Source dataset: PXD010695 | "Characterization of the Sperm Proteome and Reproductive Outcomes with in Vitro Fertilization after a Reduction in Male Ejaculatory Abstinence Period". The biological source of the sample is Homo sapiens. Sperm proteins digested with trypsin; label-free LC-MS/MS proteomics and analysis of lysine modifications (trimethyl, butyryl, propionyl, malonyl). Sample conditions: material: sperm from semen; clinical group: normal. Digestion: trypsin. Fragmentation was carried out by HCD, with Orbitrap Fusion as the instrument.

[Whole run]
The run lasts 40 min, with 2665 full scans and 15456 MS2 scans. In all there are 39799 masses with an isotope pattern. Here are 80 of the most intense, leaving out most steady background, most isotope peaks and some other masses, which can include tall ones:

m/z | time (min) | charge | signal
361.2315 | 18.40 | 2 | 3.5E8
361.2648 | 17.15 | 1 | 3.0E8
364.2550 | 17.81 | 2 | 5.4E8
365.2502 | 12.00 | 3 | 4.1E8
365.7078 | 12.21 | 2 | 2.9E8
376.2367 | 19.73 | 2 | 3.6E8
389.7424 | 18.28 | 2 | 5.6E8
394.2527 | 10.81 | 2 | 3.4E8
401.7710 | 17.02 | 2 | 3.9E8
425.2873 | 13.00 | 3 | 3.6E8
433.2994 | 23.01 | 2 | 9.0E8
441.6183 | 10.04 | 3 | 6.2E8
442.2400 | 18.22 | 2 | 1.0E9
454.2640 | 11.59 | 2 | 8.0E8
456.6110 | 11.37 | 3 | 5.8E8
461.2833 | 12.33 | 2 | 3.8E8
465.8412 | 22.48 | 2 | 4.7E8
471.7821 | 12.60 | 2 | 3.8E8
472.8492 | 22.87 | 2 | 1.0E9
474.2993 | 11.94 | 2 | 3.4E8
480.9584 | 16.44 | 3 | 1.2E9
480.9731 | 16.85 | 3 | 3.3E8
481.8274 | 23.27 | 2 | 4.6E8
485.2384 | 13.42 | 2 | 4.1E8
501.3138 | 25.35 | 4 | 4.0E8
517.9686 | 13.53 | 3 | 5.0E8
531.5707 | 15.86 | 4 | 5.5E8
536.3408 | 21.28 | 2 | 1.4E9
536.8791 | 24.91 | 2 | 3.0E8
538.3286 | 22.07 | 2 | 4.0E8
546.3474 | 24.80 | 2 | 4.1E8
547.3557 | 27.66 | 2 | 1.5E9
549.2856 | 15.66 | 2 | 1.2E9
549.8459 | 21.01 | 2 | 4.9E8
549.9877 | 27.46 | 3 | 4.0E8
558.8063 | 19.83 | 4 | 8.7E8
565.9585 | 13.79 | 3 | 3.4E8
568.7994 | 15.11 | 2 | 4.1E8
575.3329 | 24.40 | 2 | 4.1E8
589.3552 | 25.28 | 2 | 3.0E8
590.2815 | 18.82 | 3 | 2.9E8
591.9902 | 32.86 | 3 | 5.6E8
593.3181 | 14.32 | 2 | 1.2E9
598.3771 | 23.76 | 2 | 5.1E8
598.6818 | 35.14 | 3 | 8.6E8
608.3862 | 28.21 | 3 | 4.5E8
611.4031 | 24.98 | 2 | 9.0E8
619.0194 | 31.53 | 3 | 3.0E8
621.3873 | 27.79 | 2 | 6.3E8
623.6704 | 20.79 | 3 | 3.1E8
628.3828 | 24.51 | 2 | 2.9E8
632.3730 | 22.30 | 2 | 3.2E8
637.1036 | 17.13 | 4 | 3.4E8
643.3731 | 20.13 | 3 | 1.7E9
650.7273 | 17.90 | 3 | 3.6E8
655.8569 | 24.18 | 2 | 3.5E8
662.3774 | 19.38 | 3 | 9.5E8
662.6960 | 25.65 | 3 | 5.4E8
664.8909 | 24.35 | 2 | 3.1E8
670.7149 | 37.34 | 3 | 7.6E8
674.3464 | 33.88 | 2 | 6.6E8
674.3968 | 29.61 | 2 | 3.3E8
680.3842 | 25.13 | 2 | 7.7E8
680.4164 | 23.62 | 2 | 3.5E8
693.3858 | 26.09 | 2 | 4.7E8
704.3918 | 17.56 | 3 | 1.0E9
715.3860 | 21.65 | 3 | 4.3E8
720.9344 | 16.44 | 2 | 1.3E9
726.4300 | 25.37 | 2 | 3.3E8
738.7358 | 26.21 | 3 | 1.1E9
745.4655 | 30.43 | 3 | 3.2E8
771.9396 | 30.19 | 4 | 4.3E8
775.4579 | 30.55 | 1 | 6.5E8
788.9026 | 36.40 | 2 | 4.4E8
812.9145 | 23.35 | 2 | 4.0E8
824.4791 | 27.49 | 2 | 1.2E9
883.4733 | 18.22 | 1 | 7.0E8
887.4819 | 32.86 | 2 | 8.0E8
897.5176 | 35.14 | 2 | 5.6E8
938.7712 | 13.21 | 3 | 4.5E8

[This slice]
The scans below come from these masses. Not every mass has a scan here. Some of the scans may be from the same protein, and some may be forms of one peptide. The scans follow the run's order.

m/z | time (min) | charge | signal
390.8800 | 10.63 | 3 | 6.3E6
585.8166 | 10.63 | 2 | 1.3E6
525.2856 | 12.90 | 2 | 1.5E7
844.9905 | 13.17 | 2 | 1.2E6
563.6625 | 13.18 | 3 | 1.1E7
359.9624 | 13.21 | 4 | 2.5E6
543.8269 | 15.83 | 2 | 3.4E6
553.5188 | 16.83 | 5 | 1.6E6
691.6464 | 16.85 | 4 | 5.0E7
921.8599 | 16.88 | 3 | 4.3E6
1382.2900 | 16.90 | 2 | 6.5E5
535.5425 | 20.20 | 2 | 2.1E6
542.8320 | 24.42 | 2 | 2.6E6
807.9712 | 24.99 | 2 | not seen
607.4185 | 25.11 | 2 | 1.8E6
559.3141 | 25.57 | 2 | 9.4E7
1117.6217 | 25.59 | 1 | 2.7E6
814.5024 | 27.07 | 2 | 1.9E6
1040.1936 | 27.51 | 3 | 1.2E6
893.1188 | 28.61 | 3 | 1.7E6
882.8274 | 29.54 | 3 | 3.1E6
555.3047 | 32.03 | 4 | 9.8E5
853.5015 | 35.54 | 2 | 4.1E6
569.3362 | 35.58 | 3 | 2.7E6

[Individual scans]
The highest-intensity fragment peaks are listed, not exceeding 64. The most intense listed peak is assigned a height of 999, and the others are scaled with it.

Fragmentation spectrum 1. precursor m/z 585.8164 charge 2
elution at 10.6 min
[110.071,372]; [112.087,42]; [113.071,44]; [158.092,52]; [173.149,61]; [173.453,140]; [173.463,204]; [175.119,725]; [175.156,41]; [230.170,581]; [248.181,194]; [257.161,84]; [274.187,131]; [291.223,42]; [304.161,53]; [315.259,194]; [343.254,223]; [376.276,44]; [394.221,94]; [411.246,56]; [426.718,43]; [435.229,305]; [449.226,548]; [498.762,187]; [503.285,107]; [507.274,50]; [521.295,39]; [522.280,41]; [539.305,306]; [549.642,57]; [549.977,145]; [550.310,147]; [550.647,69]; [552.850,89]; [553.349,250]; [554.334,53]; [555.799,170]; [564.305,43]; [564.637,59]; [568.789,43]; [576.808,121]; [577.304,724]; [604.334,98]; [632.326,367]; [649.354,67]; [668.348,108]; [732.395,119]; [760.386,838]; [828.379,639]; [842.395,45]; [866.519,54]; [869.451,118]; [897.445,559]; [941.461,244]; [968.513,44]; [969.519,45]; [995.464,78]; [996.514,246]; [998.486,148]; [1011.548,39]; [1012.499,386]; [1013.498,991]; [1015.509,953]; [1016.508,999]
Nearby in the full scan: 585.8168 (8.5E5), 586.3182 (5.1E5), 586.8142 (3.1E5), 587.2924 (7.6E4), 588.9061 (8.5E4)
Match: (tmt)-IC(cam)EQHVR
Estimated confidence: firm, 99%
Lower-ranked matches: none in contention
Ions assigned: {"imm H": 110.071, "imm R-NH3": 112.087, "y1-NH3": 158.092, "y1": 175.119, "intact tag": 230.170, "y2-NH3": 257.161, "y2": 274.187, "a1": 315.259, "b1": 343.254, "y3-NH3": 394.221, "y3": 411.246, "b5 2+": 449.226, "b6 2+": 498.762, "b2": 503.285, "y4-H2O": 521.295, "y4-NH3": 522.280, "y4": 539.305, "precursor-H2O 2+": 576.808, "precursor-NH3 2+": 577.304, "a3": 604.334, "b3": 632.326, "y5": 668.348, "a4": 732.395, "b4": 760.386, "y6": 828.379, "a5": 869.451, "b5": 897.445, "a6": 968.513, "a6 isotope": 969.519, "b6": 996.514}

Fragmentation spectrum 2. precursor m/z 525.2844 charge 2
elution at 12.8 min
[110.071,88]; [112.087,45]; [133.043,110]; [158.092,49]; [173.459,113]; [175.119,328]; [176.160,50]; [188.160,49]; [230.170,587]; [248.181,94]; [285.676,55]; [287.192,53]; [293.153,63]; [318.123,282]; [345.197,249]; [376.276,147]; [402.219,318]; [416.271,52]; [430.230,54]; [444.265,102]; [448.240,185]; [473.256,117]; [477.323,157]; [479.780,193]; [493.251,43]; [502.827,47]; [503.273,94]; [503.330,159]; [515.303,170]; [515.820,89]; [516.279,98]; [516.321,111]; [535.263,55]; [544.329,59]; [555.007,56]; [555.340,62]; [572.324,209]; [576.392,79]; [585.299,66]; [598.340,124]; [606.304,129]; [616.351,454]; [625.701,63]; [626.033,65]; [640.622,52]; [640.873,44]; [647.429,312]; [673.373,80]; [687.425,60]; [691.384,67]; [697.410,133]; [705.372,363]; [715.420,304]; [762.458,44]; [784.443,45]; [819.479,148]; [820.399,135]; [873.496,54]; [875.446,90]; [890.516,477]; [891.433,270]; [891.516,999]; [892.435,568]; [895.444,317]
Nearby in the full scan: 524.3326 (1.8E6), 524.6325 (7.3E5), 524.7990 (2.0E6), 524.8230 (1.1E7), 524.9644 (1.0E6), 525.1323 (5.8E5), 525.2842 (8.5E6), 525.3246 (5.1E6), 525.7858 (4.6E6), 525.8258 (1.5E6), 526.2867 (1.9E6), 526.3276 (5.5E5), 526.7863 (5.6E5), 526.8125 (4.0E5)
Match: (tmt)-DVATVC(cam)R
Estimated confidence: firm, 99%
Lower-ranked matches: none in contention
Ions assigned: {"imm R-NH3": 112.087, "imm C(cam)": 133.043, "y1-NH3": 158.092, "y1": 175.119, "intact tag": 230.170, "y2-NH3": 318.123, "b1": 345.197, "a2": 416.271, "b2": 444.265, "b3": 515.303, "precursor-H2O 2+": 516.279, "y4": 535.263, "b4-H2O": 598.340, "y5": 606.304, "b4": 616.351, "a5": 687.425, "b5-H2O": 697.410, "y6": 705.372, "b5": 715.420, "b6": 875.446}

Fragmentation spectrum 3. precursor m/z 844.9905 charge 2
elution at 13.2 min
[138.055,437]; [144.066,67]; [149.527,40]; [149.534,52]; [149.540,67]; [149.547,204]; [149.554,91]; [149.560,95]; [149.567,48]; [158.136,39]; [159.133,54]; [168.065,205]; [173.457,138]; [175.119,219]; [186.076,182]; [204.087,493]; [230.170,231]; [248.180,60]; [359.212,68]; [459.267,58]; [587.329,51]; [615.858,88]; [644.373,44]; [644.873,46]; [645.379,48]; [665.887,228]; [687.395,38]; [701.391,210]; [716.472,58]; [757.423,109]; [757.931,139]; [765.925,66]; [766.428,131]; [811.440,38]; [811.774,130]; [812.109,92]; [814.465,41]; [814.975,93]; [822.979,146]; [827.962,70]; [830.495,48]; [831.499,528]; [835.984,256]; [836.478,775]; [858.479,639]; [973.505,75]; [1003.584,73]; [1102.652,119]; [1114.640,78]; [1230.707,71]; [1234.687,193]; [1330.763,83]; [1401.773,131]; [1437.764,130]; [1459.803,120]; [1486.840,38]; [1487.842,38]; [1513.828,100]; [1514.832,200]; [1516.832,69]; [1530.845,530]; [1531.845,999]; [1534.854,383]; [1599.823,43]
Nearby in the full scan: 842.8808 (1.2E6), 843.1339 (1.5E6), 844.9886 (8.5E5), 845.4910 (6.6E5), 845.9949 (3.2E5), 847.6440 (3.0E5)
Match: (tmt)-EK(tmt)DTAVQGNIR
Estimated confidence: firm, 99%
Lower-ranked matches: none in contention
Ions assigned: {"y1": 175.119, "intact tag": 230.170, "b1": 359.212, "y4": 459.267, "y5": 587.329, "b7 2+": 615.858, "b8 2+": 644.373, "b8 2+ isotope": 644.873, "internal K(tmt)DTA": 645.379, "y10 2+": 665.887, "b9 2+": 701.391, "b2": 716.472, "y7": 757.423, "b10 2+": 757.931, "b3-NH3": 814.465, "b3": 831.499, "precursor-H2O 2+": 835.984, "precursor-NH3 2+": 836.478, "y8": 858.479, "y9": 973.505, "b5": 1003.584, "b6": 1102.652, "b7": 1230.707, "y10": 1330.763, "b9": 1401.773}

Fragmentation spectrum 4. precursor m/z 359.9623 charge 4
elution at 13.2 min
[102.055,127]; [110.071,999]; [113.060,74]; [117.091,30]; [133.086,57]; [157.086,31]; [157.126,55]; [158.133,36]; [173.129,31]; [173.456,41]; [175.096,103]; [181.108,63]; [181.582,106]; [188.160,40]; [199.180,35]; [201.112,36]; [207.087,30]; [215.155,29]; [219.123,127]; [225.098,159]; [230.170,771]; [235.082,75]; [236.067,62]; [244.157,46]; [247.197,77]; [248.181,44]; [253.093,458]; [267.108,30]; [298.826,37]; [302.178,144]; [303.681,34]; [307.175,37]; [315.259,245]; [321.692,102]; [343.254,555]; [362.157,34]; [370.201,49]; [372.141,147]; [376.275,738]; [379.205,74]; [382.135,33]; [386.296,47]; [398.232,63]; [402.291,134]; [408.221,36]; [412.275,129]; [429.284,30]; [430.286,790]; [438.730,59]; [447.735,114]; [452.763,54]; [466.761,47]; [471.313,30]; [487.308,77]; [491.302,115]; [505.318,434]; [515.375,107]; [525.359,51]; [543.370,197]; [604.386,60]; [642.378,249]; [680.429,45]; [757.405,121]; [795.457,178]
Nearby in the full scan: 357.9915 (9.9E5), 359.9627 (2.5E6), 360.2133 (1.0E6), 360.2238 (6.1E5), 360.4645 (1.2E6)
Match: (tmt)-ISIHDHEK(tmt)
Estimated confidence: firm, 99%
Lower-ranked matches: none in contention
Ions assigned: {"imm E": 102.055, "imm H": 110.071, "internal HD-CO": 225.098, "intact tag": 230.170, "y2-H2O 2+": 244.157, "internal HD": 253.093, "internal HE": 267.108, "y5 3+": 298.826, "a1": 315.259, "y3 2+": 321.692, "b1": 343.254, "y4-H2O 2+": 370.201, "y1": 376.275, "y4 2+": 379.205, "internal DHE": 382.135, "b5 2+": 398.232, "a2": 402.291, "b2-H2O": 412.275, "b2": 430.286, "y5-H2O 2+": 438.730, "y5 2+": 447.735, "b6 2+": 466.761, "y2-H2O": 487.308, "y2": 505.318, "a3": 515.375, "b3-H2O": 525.359, "b3": 543.370, "y3": 642.378, "b4": 680.429, "y4": 757.405, "b5": 795.457}

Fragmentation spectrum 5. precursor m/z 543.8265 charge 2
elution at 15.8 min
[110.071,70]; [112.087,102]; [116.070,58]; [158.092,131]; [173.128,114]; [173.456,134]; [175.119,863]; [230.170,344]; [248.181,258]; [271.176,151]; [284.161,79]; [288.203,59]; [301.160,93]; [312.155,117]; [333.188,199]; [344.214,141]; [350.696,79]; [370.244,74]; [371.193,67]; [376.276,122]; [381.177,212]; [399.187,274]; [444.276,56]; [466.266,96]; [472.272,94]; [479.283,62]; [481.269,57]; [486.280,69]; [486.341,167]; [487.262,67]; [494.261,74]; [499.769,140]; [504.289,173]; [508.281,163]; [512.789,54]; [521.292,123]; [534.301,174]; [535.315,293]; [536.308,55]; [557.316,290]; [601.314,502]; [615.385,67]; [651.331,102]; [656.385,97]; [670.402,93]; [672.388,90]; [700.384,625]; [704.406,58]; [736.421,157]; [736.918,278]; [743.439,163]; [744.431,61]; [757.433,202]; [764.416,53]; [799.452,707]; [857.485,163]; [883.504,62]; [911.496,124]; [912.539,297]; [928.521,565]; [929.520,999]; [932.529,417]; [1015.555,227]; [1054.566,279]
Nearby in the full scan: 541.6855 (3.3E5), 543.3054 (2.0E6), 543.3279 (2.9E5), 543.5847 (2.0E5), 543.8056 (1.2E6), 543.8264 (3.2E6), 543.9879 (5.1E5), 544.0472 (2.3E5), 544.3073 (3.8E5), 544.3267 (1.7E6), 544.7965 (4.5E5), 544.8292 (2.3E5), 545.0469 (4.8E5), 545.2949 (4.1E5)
Match: (tmt)-NQEVVLR
Estimated confidence: firm, 99%
Lower-ranked matches: none in contention
Ions assigned: {"imm R-NH3": 112.087, "y1-NH3": 158.092, "y1": 175.119, "intact tag": 230.170, "y2-NH3": 271.176, "y2": 288.203, "b1": 344.214, "y3-NH3": 370.244, "a2": 444.276, "b2": 472.272, "y4": 486.341, "precursor-NH3 2+": 535.315, "b3": 601.314, "y5": 615.385, "a4": 672.388, "b4": 700.384, "y6": 743.439, "b5": 799.452, "b6": 912.539}

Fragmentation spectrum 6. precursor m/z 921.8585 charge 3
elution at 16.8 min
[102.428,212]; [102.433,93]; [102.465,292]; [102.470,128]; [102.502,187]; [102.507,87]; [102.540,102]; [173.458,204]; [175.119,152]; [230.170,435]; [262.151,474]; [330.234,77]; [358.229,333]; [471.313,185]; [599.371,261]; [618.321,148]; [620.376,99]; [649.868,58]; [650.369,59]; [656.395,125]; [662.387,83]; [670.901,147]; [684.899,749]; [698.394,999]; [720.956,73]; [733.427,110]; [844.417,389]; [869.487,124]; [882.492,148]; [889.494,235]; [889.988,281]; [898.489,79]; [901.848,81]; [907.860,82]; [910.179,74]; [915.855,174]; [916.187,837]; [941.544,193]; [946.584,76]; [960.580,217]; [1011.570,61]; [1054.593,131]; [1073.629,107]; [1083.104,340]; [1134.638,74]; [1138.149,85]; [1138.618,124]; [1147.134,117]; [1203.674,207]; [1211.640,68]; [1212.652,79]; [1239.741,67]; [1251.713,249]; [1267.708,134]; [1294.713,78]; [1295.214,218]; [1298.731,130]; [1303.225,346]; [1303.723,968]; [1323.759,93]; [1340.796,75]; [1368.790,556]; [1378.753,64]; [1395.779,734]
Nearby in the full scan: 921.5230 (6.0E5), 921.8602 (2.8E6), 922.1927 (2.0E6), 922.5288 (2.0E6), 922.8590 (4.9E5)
Match: (tmt)-QLQGPEK(tmt)EPPK(tmt)PEQVESR
Estimated confidence: firm, 99%
Lower-ranked matches: none in contention
Ions assigned: {"y1": 175.119, "intact tag": 230.170, "y2": 262.151, "a1": 330.234, "b1": 358.229, "b2": 471.313, "b3": 599.371, "y5": 618.321, "b7 2+": 620.376, "y9 2+": 649.868, "y9 2+ isotope": 650.369, "b4": 656.395, "b8 2+": 684.899, "y10 2+": 698.394, "b9 2+": 733.427, "y7": 844.417, "b6": 882.492, "precursor-H2O 3+": 915.855, "precursor-NH3 3+": 916.187, "y12 2+": 941.544, "b11 2+": 960.580, "y14 2+": 1054.593, "b13 2+": 1073.629, "y15 2+": 1083.104, "y16-NH3 2+": 1138.618, "y16 2+": 1147.134, "y17 2+": 1203.674, "b7": 1239.741, "b16 2+": 1251.713, "y9": 1298.731, "a8": 1340.796, "b8": 1368.790, "y10-NH3": 1378.753, "y10": 1395.779}

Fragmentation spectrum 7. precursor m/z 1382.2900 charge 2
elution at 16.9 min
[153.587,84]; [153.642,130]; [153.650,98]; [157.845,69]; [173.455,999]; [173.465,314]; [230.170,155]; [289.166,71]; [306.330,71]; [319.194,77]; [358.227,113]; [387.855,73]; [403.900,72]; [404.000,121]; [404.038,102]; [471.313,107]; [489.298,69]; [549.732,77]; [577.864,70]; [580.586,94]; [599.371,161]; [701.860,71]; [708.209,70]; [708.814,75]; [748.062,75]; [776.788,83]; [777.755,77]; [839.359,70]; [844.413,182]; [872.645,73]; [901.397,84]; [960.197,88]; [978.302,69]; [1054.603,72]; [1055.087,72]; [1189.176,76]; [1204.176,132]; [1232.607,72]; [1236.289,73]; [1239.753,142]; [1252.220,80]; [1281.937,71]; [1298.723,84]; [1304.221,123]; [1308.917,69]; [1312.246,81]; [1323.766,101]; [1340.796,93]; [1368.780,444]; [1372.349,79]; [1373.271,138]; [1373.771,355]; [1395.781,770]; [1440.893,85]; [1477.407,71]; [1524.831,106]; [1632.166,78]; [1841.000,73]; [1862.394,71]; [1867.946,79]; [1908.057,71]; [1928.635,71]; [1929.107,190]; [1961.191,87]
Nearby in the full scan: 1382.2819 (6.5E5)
Same neutral mass as scan 6, in a different charge state and at about the same time. Recurring here: that scan's b2, b3, b7, b8, y7, y9, y10 and y14 2+.
Match: (tmt)-QLQGPEK(tmt)EPPK(tmt)PEQVESR
Estimated confidence: good, 90%
Lower-ranked matches: none in contention
Ions assigned: {"intact tag": 230.170, "b1": 358.227, "b2": 471.313, "b3": 599.371, "y7": 844.413, "y14 2+": 1054.603, "b7": 1239.753, "y9": 1298.723, "a8": 1340.796, "b8": 1368.780, "precursor-H2O 2+": 1373.271, "precursor-NH3 2+": 1373.771, "y10": 1395.781, "y11": 1524.831}

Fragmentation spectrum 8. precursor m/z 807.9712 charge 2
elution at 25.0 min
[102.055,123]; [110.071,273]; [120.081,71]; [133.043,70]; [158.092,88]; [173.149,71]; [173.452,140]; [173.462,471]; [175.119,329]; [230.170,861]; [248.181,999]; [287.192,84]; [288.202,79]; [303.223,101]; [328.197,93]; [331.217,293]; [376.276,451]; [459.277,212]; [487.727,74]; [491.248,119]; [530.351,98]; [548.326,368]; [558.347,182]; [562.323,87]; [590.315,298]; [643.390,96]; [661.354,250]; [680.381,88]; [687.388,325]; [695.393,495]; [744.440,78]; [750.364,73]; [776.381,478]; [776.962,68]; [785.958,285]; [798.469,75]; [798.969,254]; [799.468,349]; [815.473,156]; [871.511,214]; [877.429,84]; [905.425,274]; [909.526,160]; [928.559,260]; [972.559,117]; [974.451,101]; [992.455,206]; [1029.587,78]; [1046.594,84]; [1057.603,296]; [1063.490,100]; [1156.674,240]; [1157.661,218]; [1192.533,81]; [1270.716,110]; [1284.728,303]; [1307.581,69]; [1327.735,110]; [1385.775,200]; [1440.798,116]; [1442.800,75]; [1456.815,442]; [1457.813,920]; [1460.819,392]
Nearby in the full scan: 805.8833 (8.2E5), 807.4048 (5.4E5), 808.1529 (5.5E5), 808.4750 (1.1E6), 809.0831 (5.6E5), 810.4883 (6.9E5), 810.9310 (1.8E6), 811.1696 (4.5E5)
Match: (tmt)-TQVELATGQLGLR
Estimated confidence: firm, 99%
Lower-ranked matches: none in contention
Ions assigned: {"imm E": 102.055, "y1-NH3": 158.092, "y1": 175.119, "intact tag": 230.170, "y2": 288.202, "a1": 303.223, "y3-NH3": 328.197, "b1": 331.217, "b2": 459.277, "a3": 530.351, "b3": 558.347, "y6": 643.390, "b4": 687.388, "y7": 744.440, "precursor-H2O 2+": 798.969, "precursor-NH3 2+": 799.468, "y8": 815.473, "b6": 871.511, "y9": 928.559, "b7": 972.559, "b8": 1029.587, "y10": 1057.603, "y11": 1156.674, "b10": 1270.716, "y12": 1284.728, "b11": 1327.735}

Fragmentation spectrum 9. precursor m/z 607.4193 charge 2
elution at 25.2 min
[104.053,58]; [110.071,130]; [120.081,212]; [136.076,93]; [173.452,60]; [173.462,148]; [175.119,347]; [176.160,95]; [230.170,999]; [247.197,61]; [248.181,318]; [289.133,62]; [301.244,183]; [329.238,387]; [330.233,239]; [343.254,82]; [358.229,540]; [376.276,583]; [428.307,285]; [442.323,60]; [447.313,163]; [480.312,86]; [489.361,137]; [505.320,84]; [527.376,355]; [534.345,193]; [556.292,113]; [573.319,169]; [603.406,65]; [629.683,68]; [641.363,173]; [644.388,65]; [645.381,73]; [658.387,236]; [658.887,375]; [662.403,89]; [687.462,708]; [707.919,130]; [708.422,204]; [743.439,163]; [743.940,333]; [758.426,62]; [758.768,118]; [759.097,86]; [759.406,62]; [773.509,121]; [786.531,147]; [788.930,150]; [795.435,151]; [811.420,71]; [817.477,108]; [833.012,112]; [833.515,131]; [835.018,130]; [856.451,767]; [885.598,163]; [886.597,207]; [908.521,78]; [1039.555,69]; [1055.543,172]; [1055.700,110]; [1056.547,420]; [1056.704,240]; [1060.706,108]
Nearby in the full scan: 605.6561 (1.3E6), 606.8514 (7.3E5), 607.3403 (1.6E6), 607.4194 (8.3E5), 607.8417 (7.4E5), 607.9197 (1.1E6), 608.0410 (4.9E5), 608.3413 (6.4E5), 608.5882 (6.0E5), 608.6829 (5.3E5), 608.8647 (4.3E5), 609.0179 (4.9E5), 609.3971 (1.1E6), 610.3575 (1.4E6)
Match: (tmt)-VVVPTLK(tmt)
Estimated confidence: firm, 98%
Lower-ranked matches: none in contention
Ions assigned: {"intact tag": 230.170, "a1": 301.244, "b1": 329.238, "y1": 376.276, "b2": 428.307, "y2": 489.361, "b3": 527.376, "y4": 687.462, "y5": 786.531, "y6": 885.598}

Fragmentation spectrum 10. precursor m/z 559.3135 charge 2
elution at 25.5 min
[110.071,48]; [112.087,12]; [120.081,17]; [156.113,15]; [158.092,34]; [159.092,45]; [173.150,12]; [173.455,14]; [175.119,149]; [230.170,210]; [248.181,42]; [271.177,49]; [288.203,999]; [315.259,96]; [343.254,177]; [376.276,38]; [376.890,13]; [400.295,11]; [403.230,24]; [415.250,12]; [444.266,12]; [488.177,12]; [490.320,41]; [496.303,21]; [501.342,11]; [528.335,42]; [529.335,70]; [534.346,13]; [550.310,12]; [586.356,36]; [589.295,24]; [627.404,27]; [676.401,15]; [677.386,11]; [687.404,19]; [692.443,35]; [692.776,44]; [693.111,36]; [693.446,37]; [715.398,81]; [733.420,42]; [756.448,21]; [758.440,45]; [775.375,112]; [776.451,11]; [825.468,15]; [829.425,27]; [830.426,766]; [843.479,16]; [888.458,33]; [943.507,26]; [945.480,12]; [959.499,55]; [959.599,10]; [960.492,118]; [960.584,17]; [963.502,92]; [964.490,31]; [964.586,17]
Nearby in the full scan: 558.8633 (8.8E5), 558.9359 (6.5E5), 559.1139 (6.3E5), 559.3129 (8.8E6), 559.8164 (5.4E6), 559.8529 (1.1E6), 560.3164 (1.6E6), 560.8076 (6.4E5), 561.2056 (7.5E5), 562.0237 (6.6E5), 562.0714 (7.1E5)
Match: (tmt)-IWGEDLR
Estimated confidence: firm, 99%
Lower-ranked matches: none in contention
Ions assigned: {"imm R-NH3": 112.087, "y1-NH3": 158.092, "imm W": 159.092, "y1": 175.119, "intact tag": 230.170, "y2-NH3": 271.177, "y2": 288.203, "a1": 315.259, "b1": 343.254, "y3": 403.230, "internal WGED": 488.177, "a2": 501.342, "b2": 529.335, "precursor-H2O 2+": 550.310, "b3": 586.356, "y5": 589.295, "a4": 687.404, "b4": 715.398, "y6": 775.375, "b5": 830.426, "b6": 943.507}

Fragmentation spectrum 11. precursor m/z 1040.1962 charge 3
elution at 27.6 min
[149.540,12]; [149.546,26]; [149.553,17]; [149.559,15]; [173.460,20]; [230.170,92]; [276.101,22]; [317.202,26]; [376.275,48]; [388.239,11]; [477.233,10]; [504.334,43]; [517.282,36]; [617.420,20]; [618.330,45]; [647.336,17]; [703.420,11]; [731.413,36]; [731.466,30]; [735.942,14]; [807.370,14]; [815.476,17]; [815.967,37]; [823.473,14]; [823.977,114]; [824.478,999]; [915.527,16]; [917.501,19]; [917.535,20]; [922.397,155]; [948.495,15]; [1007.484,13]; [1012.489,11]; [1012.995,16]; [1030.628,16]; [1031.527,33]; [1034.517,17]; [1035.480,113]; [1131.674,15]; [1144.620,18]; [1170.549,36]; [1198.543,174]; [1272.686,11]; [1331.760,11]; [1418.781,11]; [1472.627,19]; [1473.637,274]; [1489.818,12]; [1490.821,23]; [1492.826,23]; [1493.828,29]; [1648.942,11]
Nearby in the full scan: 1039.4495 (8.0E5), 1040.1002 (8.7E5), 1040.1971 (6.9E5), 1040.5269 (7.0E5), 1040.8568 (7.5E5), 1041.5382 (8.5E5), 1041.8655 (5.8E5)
Match: unidentified

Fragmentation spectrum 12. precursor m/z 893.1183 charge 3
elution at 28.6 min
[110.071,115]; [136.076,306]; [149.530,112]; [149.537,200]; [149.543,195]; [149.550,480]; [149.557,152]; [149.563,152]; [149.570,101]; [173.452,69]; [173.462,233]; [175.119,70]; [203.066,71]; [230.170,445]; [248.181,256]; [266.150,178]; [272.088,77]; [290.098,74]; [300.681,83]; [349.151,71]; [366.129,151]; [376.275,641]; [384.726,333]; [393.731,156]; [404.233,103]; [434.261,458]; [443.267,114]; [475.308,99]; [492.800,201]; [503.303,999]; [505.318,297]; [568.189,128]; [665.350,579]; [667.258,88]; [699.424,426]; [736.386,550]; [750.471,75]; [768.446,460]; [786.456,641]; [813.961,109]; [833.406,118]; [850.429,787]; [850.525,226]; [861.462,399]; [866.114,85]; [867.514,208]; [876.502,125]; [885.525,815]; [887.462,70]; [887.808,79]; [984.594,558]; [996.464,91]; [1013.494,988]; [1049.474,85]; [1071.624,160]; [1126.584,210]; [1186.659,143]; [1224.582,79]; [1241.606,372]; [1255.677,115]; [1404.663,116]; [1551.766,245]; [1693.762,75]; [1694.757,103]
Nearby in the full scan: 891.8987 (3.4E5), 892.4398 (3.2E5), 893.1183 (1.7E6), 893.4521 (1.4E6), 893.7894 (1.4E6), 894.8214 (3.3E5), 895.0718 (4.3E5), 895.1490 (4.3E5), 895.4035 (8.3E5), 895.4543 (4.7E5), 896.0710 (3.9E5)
Match: (tmt)-SSVPVSVVSDSYDIYNAC(cam)EK(tmt)
Estimated confidence: firm, 99%
Lower-ranked matches: none in contention
Ions assigned: {"imm Y": 136.076, "internal SD": 203.066, "intact tag": 230.170, "internal SDS-H2O": 272.088, "internal SDS": 290.098, "internal YNA": 349.151, "internal DSY": 366.129, "y1": 376.275, "b2": 404.233, "a3": 475.308, "b3": 503.303, "y2": 505.318, "y3": 665.350, "b5": 699.424, "y4": 736.386, "b6-H2O": 768.446, "b6": 786.456, "y5-NH3": 833.406, "y5": 850.429, "b7-H2O": 867.514, "b7": 885.525, "b8": 984.594, "y6-NH3": 996.464, "y6": 1013.494, "b9": 1071.624, "y7": 1126.584, "b10": 1186.659, "y8-NH3": 1224.582, "y8": 1241.606, "b11-H2O": 1255.677, "y9": 1404.663, "b13": 1551.766, "y12": 1693.762, "y12 isotope": 1694.757}

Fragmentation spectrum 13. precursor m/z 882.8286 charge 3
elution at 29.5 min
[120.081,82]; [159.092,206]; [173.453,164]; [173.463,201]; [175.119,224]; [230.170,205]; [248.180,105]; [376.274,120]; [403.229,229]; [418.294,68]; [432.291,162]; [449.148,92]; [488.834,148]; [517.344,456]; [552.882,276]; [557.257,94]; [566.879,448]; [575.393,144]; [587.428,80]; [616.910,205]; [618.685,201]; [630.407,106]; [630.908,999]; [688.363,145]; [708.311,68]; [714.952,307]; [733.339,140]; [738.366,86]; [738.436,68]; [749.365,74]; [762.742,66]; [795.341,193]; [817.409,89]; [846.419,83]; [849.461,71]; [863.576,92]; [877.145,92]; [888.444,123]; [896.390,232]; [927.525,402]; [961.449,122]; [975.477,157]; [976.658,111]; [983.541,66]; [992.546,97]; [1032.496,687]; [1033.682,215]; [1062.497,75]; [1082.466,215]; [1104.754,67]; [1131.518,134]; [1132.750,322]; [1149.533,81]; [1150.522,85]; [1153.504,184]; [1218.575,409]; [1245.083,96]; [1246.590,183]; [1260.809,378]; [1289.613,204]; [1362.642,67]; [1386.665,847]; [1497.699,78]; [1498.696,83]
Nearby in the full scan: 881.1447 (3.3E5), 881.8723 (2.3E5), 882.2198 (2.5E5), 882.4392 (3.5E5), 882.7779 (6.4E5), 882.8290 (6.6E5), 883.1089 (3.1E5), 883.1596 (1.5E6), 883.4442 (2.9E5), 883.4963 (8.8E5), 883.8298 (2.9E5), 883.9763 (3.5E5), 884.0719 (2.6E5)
Match: (tmt)-K(tmt)YLLGVQPAWGSAEAVDIDR
Estimated confidence: firm, 99%
Lower-ranked matches: none in contention
Ions assigned: {"imm W": 159.092, "y1": 175.119, "intact tag": 230.170, "y3": 403.229, "b3 2+": 432.291, "b4 2+": 488.834, "b5 2+": 517.344, "b6 2+": 566.879, "b1": 587.428, "b7 2+": 630.908, "y6": 688.363, "b9 2+": 714.952, "y7": 817.409, "b3": 863.576, "precursor-NH3 3+": 877.145, "y8": 888.444, "y9": 975.477, "b4": 976.658, "y10": 1032.496, "b5": 1033.682, "a6": 1104.754, "b6": 1132.750, "y11": 1218.575, "b7": 1260.809, "y12": 1289.613, "y13": 1386.665, "y14-NH3": 1497.699, "y14-NH3 isotope": 1498.696}

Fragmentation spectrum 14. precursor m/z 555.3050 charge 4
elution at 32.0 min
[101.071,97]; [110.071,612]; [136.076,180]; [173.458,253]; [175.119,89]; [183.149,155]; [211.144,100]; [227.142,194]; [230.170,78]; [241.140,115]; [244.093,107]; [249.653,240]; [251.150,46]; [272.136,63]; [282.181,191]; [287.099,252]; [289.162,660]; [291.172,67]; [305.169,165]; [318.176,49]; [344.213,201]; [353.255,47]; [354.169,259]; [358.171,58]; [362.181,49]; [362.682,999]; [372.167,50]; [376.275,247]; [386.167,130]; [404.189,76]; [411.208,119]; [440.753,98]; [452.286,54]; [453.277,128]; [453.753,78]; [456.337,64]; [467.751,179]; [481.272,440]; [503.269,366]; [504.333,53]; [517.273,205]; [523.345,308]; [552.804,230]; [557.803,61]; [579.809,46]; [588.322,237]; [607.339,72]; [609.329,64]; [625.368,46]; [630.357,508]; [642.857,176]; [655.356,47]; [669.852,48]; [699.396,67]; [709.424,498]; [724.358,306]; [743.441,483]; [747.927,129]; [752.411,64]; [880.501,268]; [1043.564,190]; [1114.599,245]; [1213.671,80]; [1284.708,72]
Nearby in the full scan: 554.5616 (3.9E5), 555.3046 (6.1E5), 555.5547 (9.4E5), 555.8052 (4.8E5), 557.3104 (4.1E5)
Match: (tmt)-NHQDPLAVAYHLIIDNR
Estimated confidence: firm, 99%
Lower-ranked matches: none in contention
Ions assigned: {"imm Q": 101.071, "imm H": 110.071, "imm Y": 136.076, "y1": 175.119, "internal PL-CO": 183.149, "internal PL": 211.144, "intact tag": 230.170, "b2 2+": 241.140, "internal QD": 244.093, "internal HL": 251.150, "y2-NH3": 272.136, "internal PLA": 282.181, "y2": 289.162, "b3 2+": 305.169, "b1": 344.213, "b4-NH3 2+": 354.169, "b4 2+": 362.682, "internal AYH": 372.167, "y3": 404.189, "b5 2+": 411.208, "y7 2+": 440.753, "internal PLAVA": 452.286, "a2": 453.277, "b6 2+": 467.751, "b2": 481.272, "b7 2+": 503.269, "y4": 517.273, "b8 2+": 552.804, "y9 2+": 557.803, "b9-NH3 2+": 579.809, "b9 2+": 588.322, "y10 2+": 607.339, "b3": 609.329, "y5": 630.357, "y11 2+": 642.857, "b10 2+": 669.852, "y12 2+": 699.396, "b4": 724.358, "y6": 743.441, "y13 2+": 747.927, "y7": 880.501, "y8": 1043.564, "y9": 1114.599, "y10": 1213.671, "y11": 1284.708}

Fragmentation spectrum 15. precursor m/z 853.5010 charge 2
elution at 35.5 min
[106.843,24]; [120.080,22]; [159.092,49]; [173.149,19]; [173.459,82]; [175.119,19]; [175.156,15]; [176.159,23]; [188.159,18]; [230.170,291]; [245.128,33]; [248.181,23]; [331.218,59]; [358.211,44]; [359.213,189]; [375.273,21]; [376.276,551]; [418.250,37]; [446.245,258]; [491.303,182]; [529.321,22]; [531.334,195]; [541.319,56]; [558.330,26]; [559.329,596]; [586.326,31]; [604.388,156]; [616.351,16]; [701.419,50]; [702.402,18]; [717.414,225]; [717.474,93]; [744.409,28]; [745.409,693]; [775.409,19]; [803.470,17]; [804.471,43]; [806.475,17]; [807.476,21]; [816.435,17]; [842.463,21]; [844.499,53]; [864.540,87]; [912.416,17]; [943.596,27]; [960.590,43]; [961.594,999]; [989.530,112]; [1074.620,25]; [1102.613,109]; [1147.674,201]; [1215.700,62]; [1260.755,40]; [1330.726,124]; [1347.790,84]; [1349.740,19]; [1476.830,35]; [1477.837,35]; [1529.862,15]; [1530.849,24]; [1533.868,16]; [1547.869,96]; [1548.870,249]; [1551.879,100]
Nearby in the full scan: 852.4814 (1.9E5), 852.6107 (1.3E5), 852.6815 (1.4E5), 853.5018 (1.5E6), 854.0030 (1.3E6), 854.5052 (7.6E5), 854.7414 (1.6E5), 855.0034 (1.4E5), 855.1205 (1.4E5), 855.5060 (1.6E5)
Match: (tmt)-ESLWPFLIDK(tmt)
Estimated confidence: firm, 99%
Lower-ranked matches: none in contention
Ions assigned: {"imm F": 120.080, "imm W": 159.092, "intact tag": 230.170, "internal PF": 245.128, "a1": 331.218, "internal PFL": 358.211, "b1": 359.213, "y1": 376.276, "a2": 418.250, "b2": 446.245, "y2": 491.303, "a3": 531.334, "b3-H2O": 541.319, "b3": 559.329, "internal PFLID": 586.326, "y3": 604.388, "a4": 717.414, "y4": 717.474, "b4": 745.409, "b5": 842.463, "precursor-H2O 2+": 844.499, "y5": 864.540, "y6": 961.594, "b6": 989.530, "a7": 1074.620, "b7": 1102.613, "y7": 1147.674, "b8": 1215.700, "y8": 1260.755, "b9": 1330.726, "y9": 1347.790}

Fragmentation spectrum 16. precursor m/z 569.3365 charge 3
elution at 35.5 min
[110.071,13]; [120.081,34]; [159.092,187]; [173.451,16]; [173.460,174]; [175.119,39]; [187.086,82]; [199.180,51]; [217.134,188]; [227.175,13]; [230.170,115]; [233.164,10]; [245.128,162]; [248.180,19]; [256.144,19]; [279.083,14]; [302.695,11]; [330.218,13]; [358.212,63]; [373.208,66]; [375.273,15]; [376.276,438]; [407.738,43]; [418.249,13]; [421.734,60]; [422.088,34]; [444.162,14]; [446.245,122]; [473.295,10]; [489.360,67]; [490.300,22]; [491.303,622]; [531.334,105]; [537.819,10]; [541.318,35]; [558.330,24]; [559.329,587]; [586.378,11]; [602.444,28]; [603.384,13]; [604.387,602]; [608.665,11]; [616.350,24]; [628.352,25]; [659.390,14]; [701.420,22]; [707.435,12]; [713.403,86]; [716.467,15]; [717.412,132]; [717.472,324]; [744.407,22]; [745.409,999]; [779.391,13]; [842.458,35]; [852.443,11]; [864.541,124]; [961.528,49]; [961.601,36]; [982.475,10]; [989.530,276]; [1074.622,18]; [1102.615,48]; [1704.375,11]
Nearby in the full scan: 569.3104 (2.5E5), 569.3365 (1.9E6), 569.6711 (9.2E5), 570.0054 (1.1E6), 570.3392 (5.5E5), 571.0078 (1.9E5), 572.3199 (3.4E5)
Same neutral mass as scan 15, at another charge and at about the same time. The peaks in common include scan 15's b6, b7, y1, y2, y3, y4, y5 and y6.
Match: (tmt)-ESLWPFLIDK(tmt)
Estimated confidence: firm, 99%
Lower-ranked matches: none in contention
Ions assigned: {"imm F": 120.081, "imm W": 159.092, "internal LI-CO": 199.180, "internal PF-CO": 217.134, "internal LI": 227.175, "intact tag": 230.170, "internal PF": 245.128, "y3 2+": 302.695, "internal PFL": 358.212, "y1": 376.276, "a2": 418.249, "b2": 446.245, "y2-H2O": 473.295, "y2": 491.303, "a3": 531.334, "b3-H2O": 541.318, "b3": 559.329, "y3-H2O": 586.378, "y3": 604.387, "a4": 717.412, "y4": 717.472, "b4": 745.409, "b5": 842.458, "y5": 864.541, "y6": 961.601, "b6": 989.530, "a7": 1074.622, "b7": 1102.615}

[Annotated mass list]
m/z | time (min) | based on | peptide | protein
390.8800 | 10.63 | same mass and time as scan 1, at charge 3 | (tmt)-IC(cam)EQHVR | GARIN3
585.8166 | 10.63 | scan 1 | (tmt)-IC(cam)EQHVR | GARIN3
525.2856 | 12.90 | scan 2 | (tmt)-DVATVC(cam)R | MAT2B
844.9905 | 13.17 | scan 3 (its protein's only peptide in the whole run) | (tmt)-EK(tmt)DTAVQGNIR | PEF1 (rests on one peptide)
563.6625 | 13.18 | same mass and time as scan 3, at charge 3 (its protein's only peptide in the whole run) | (tmt)-EK(tmt)DTAVQGNIR | PEF1 (rests on one peptide)
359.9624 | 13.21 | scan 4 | (tmt)-ISIHDHEK(tmt) | GARIN3
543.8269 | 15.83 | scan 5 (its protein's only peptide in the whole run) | (tmt)-NQEVVLR | KIF21A (rests on one peptide)
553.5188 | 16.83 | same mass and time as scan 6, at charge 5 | (tmt)-QLQGPEK(tmt)EPPK(tmt)PEQVESR | PLIN3
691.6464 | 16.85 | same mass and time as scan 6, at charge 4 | (tmt)-QLQGPEK(tmt)EPPK(tmt)PEQVESR | PLIN3
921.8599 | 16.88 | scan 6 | (tmt)-QLQGPEK(tmt)EPPK(tmt)PEQVESR | PLIN3
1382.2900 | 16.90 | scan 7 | (tmt)-QLQGPEK(tmt)EPPK(tmt)PEQVESR | PLIN3
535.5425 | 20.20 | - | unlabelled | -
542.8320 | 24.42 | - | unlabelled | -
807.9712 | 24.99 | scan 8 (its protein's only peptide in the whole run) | (tmt)-TQVELATGQLGLR | DCAF11 (rests on one peptide)
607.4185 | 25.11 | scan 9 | (tmt)-VVVPTLK(tmt) | ARHGEF5
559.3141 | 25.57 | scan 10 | (tmt)-IWGEDLR | NAMPT
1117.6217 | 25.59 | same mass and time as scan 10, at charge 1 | (tmt)-IWGEDLR | NAMPT
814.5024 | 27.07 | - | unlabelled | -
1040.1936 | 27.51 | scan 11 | unlabelled | -
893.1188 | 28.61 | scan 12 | (tmt)-SSVPVSVVSDSYDIYNAC(cam)EK(tmt) | NAMPT
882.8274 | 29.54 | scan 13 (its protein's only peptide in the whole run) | (tmt)-K(tmt)YLLGVQPAWGSAEAVDIDR | PMPCA (rests on one peptide)
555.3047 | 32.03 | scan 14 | (tmt)-NHQDPLAVAYHLIIDNR | PRKAA1
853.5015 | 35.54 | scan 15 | (tmt)-ESLWPFLIDK(tmt) | MAT2B
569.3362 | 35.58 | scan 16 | (tmt)-ESLWPFLIDK(tmt) | MAT2B

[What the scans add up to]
- Scans 1 and 4: 2 peptides of Golgi-associated RAB2 interactor protein 3 (GARIN3, Q8TC56). These scans cover residues 95-101 and 130-137 of its 605 residues.
- Scans 2, 15 and 16: 2 peptides of Methionine adenosyltransferase 2 subunit beta (MAT2B, Q9NZL9). These scans cover residues 226-232 and 317-326 of its 334 residues.
- Scans 10 and 12: 2 peptides of Nicotinamide phosphoribosyltransferase (NAMPT, P43490). These scans cover residues 270-296 of its 491 residues.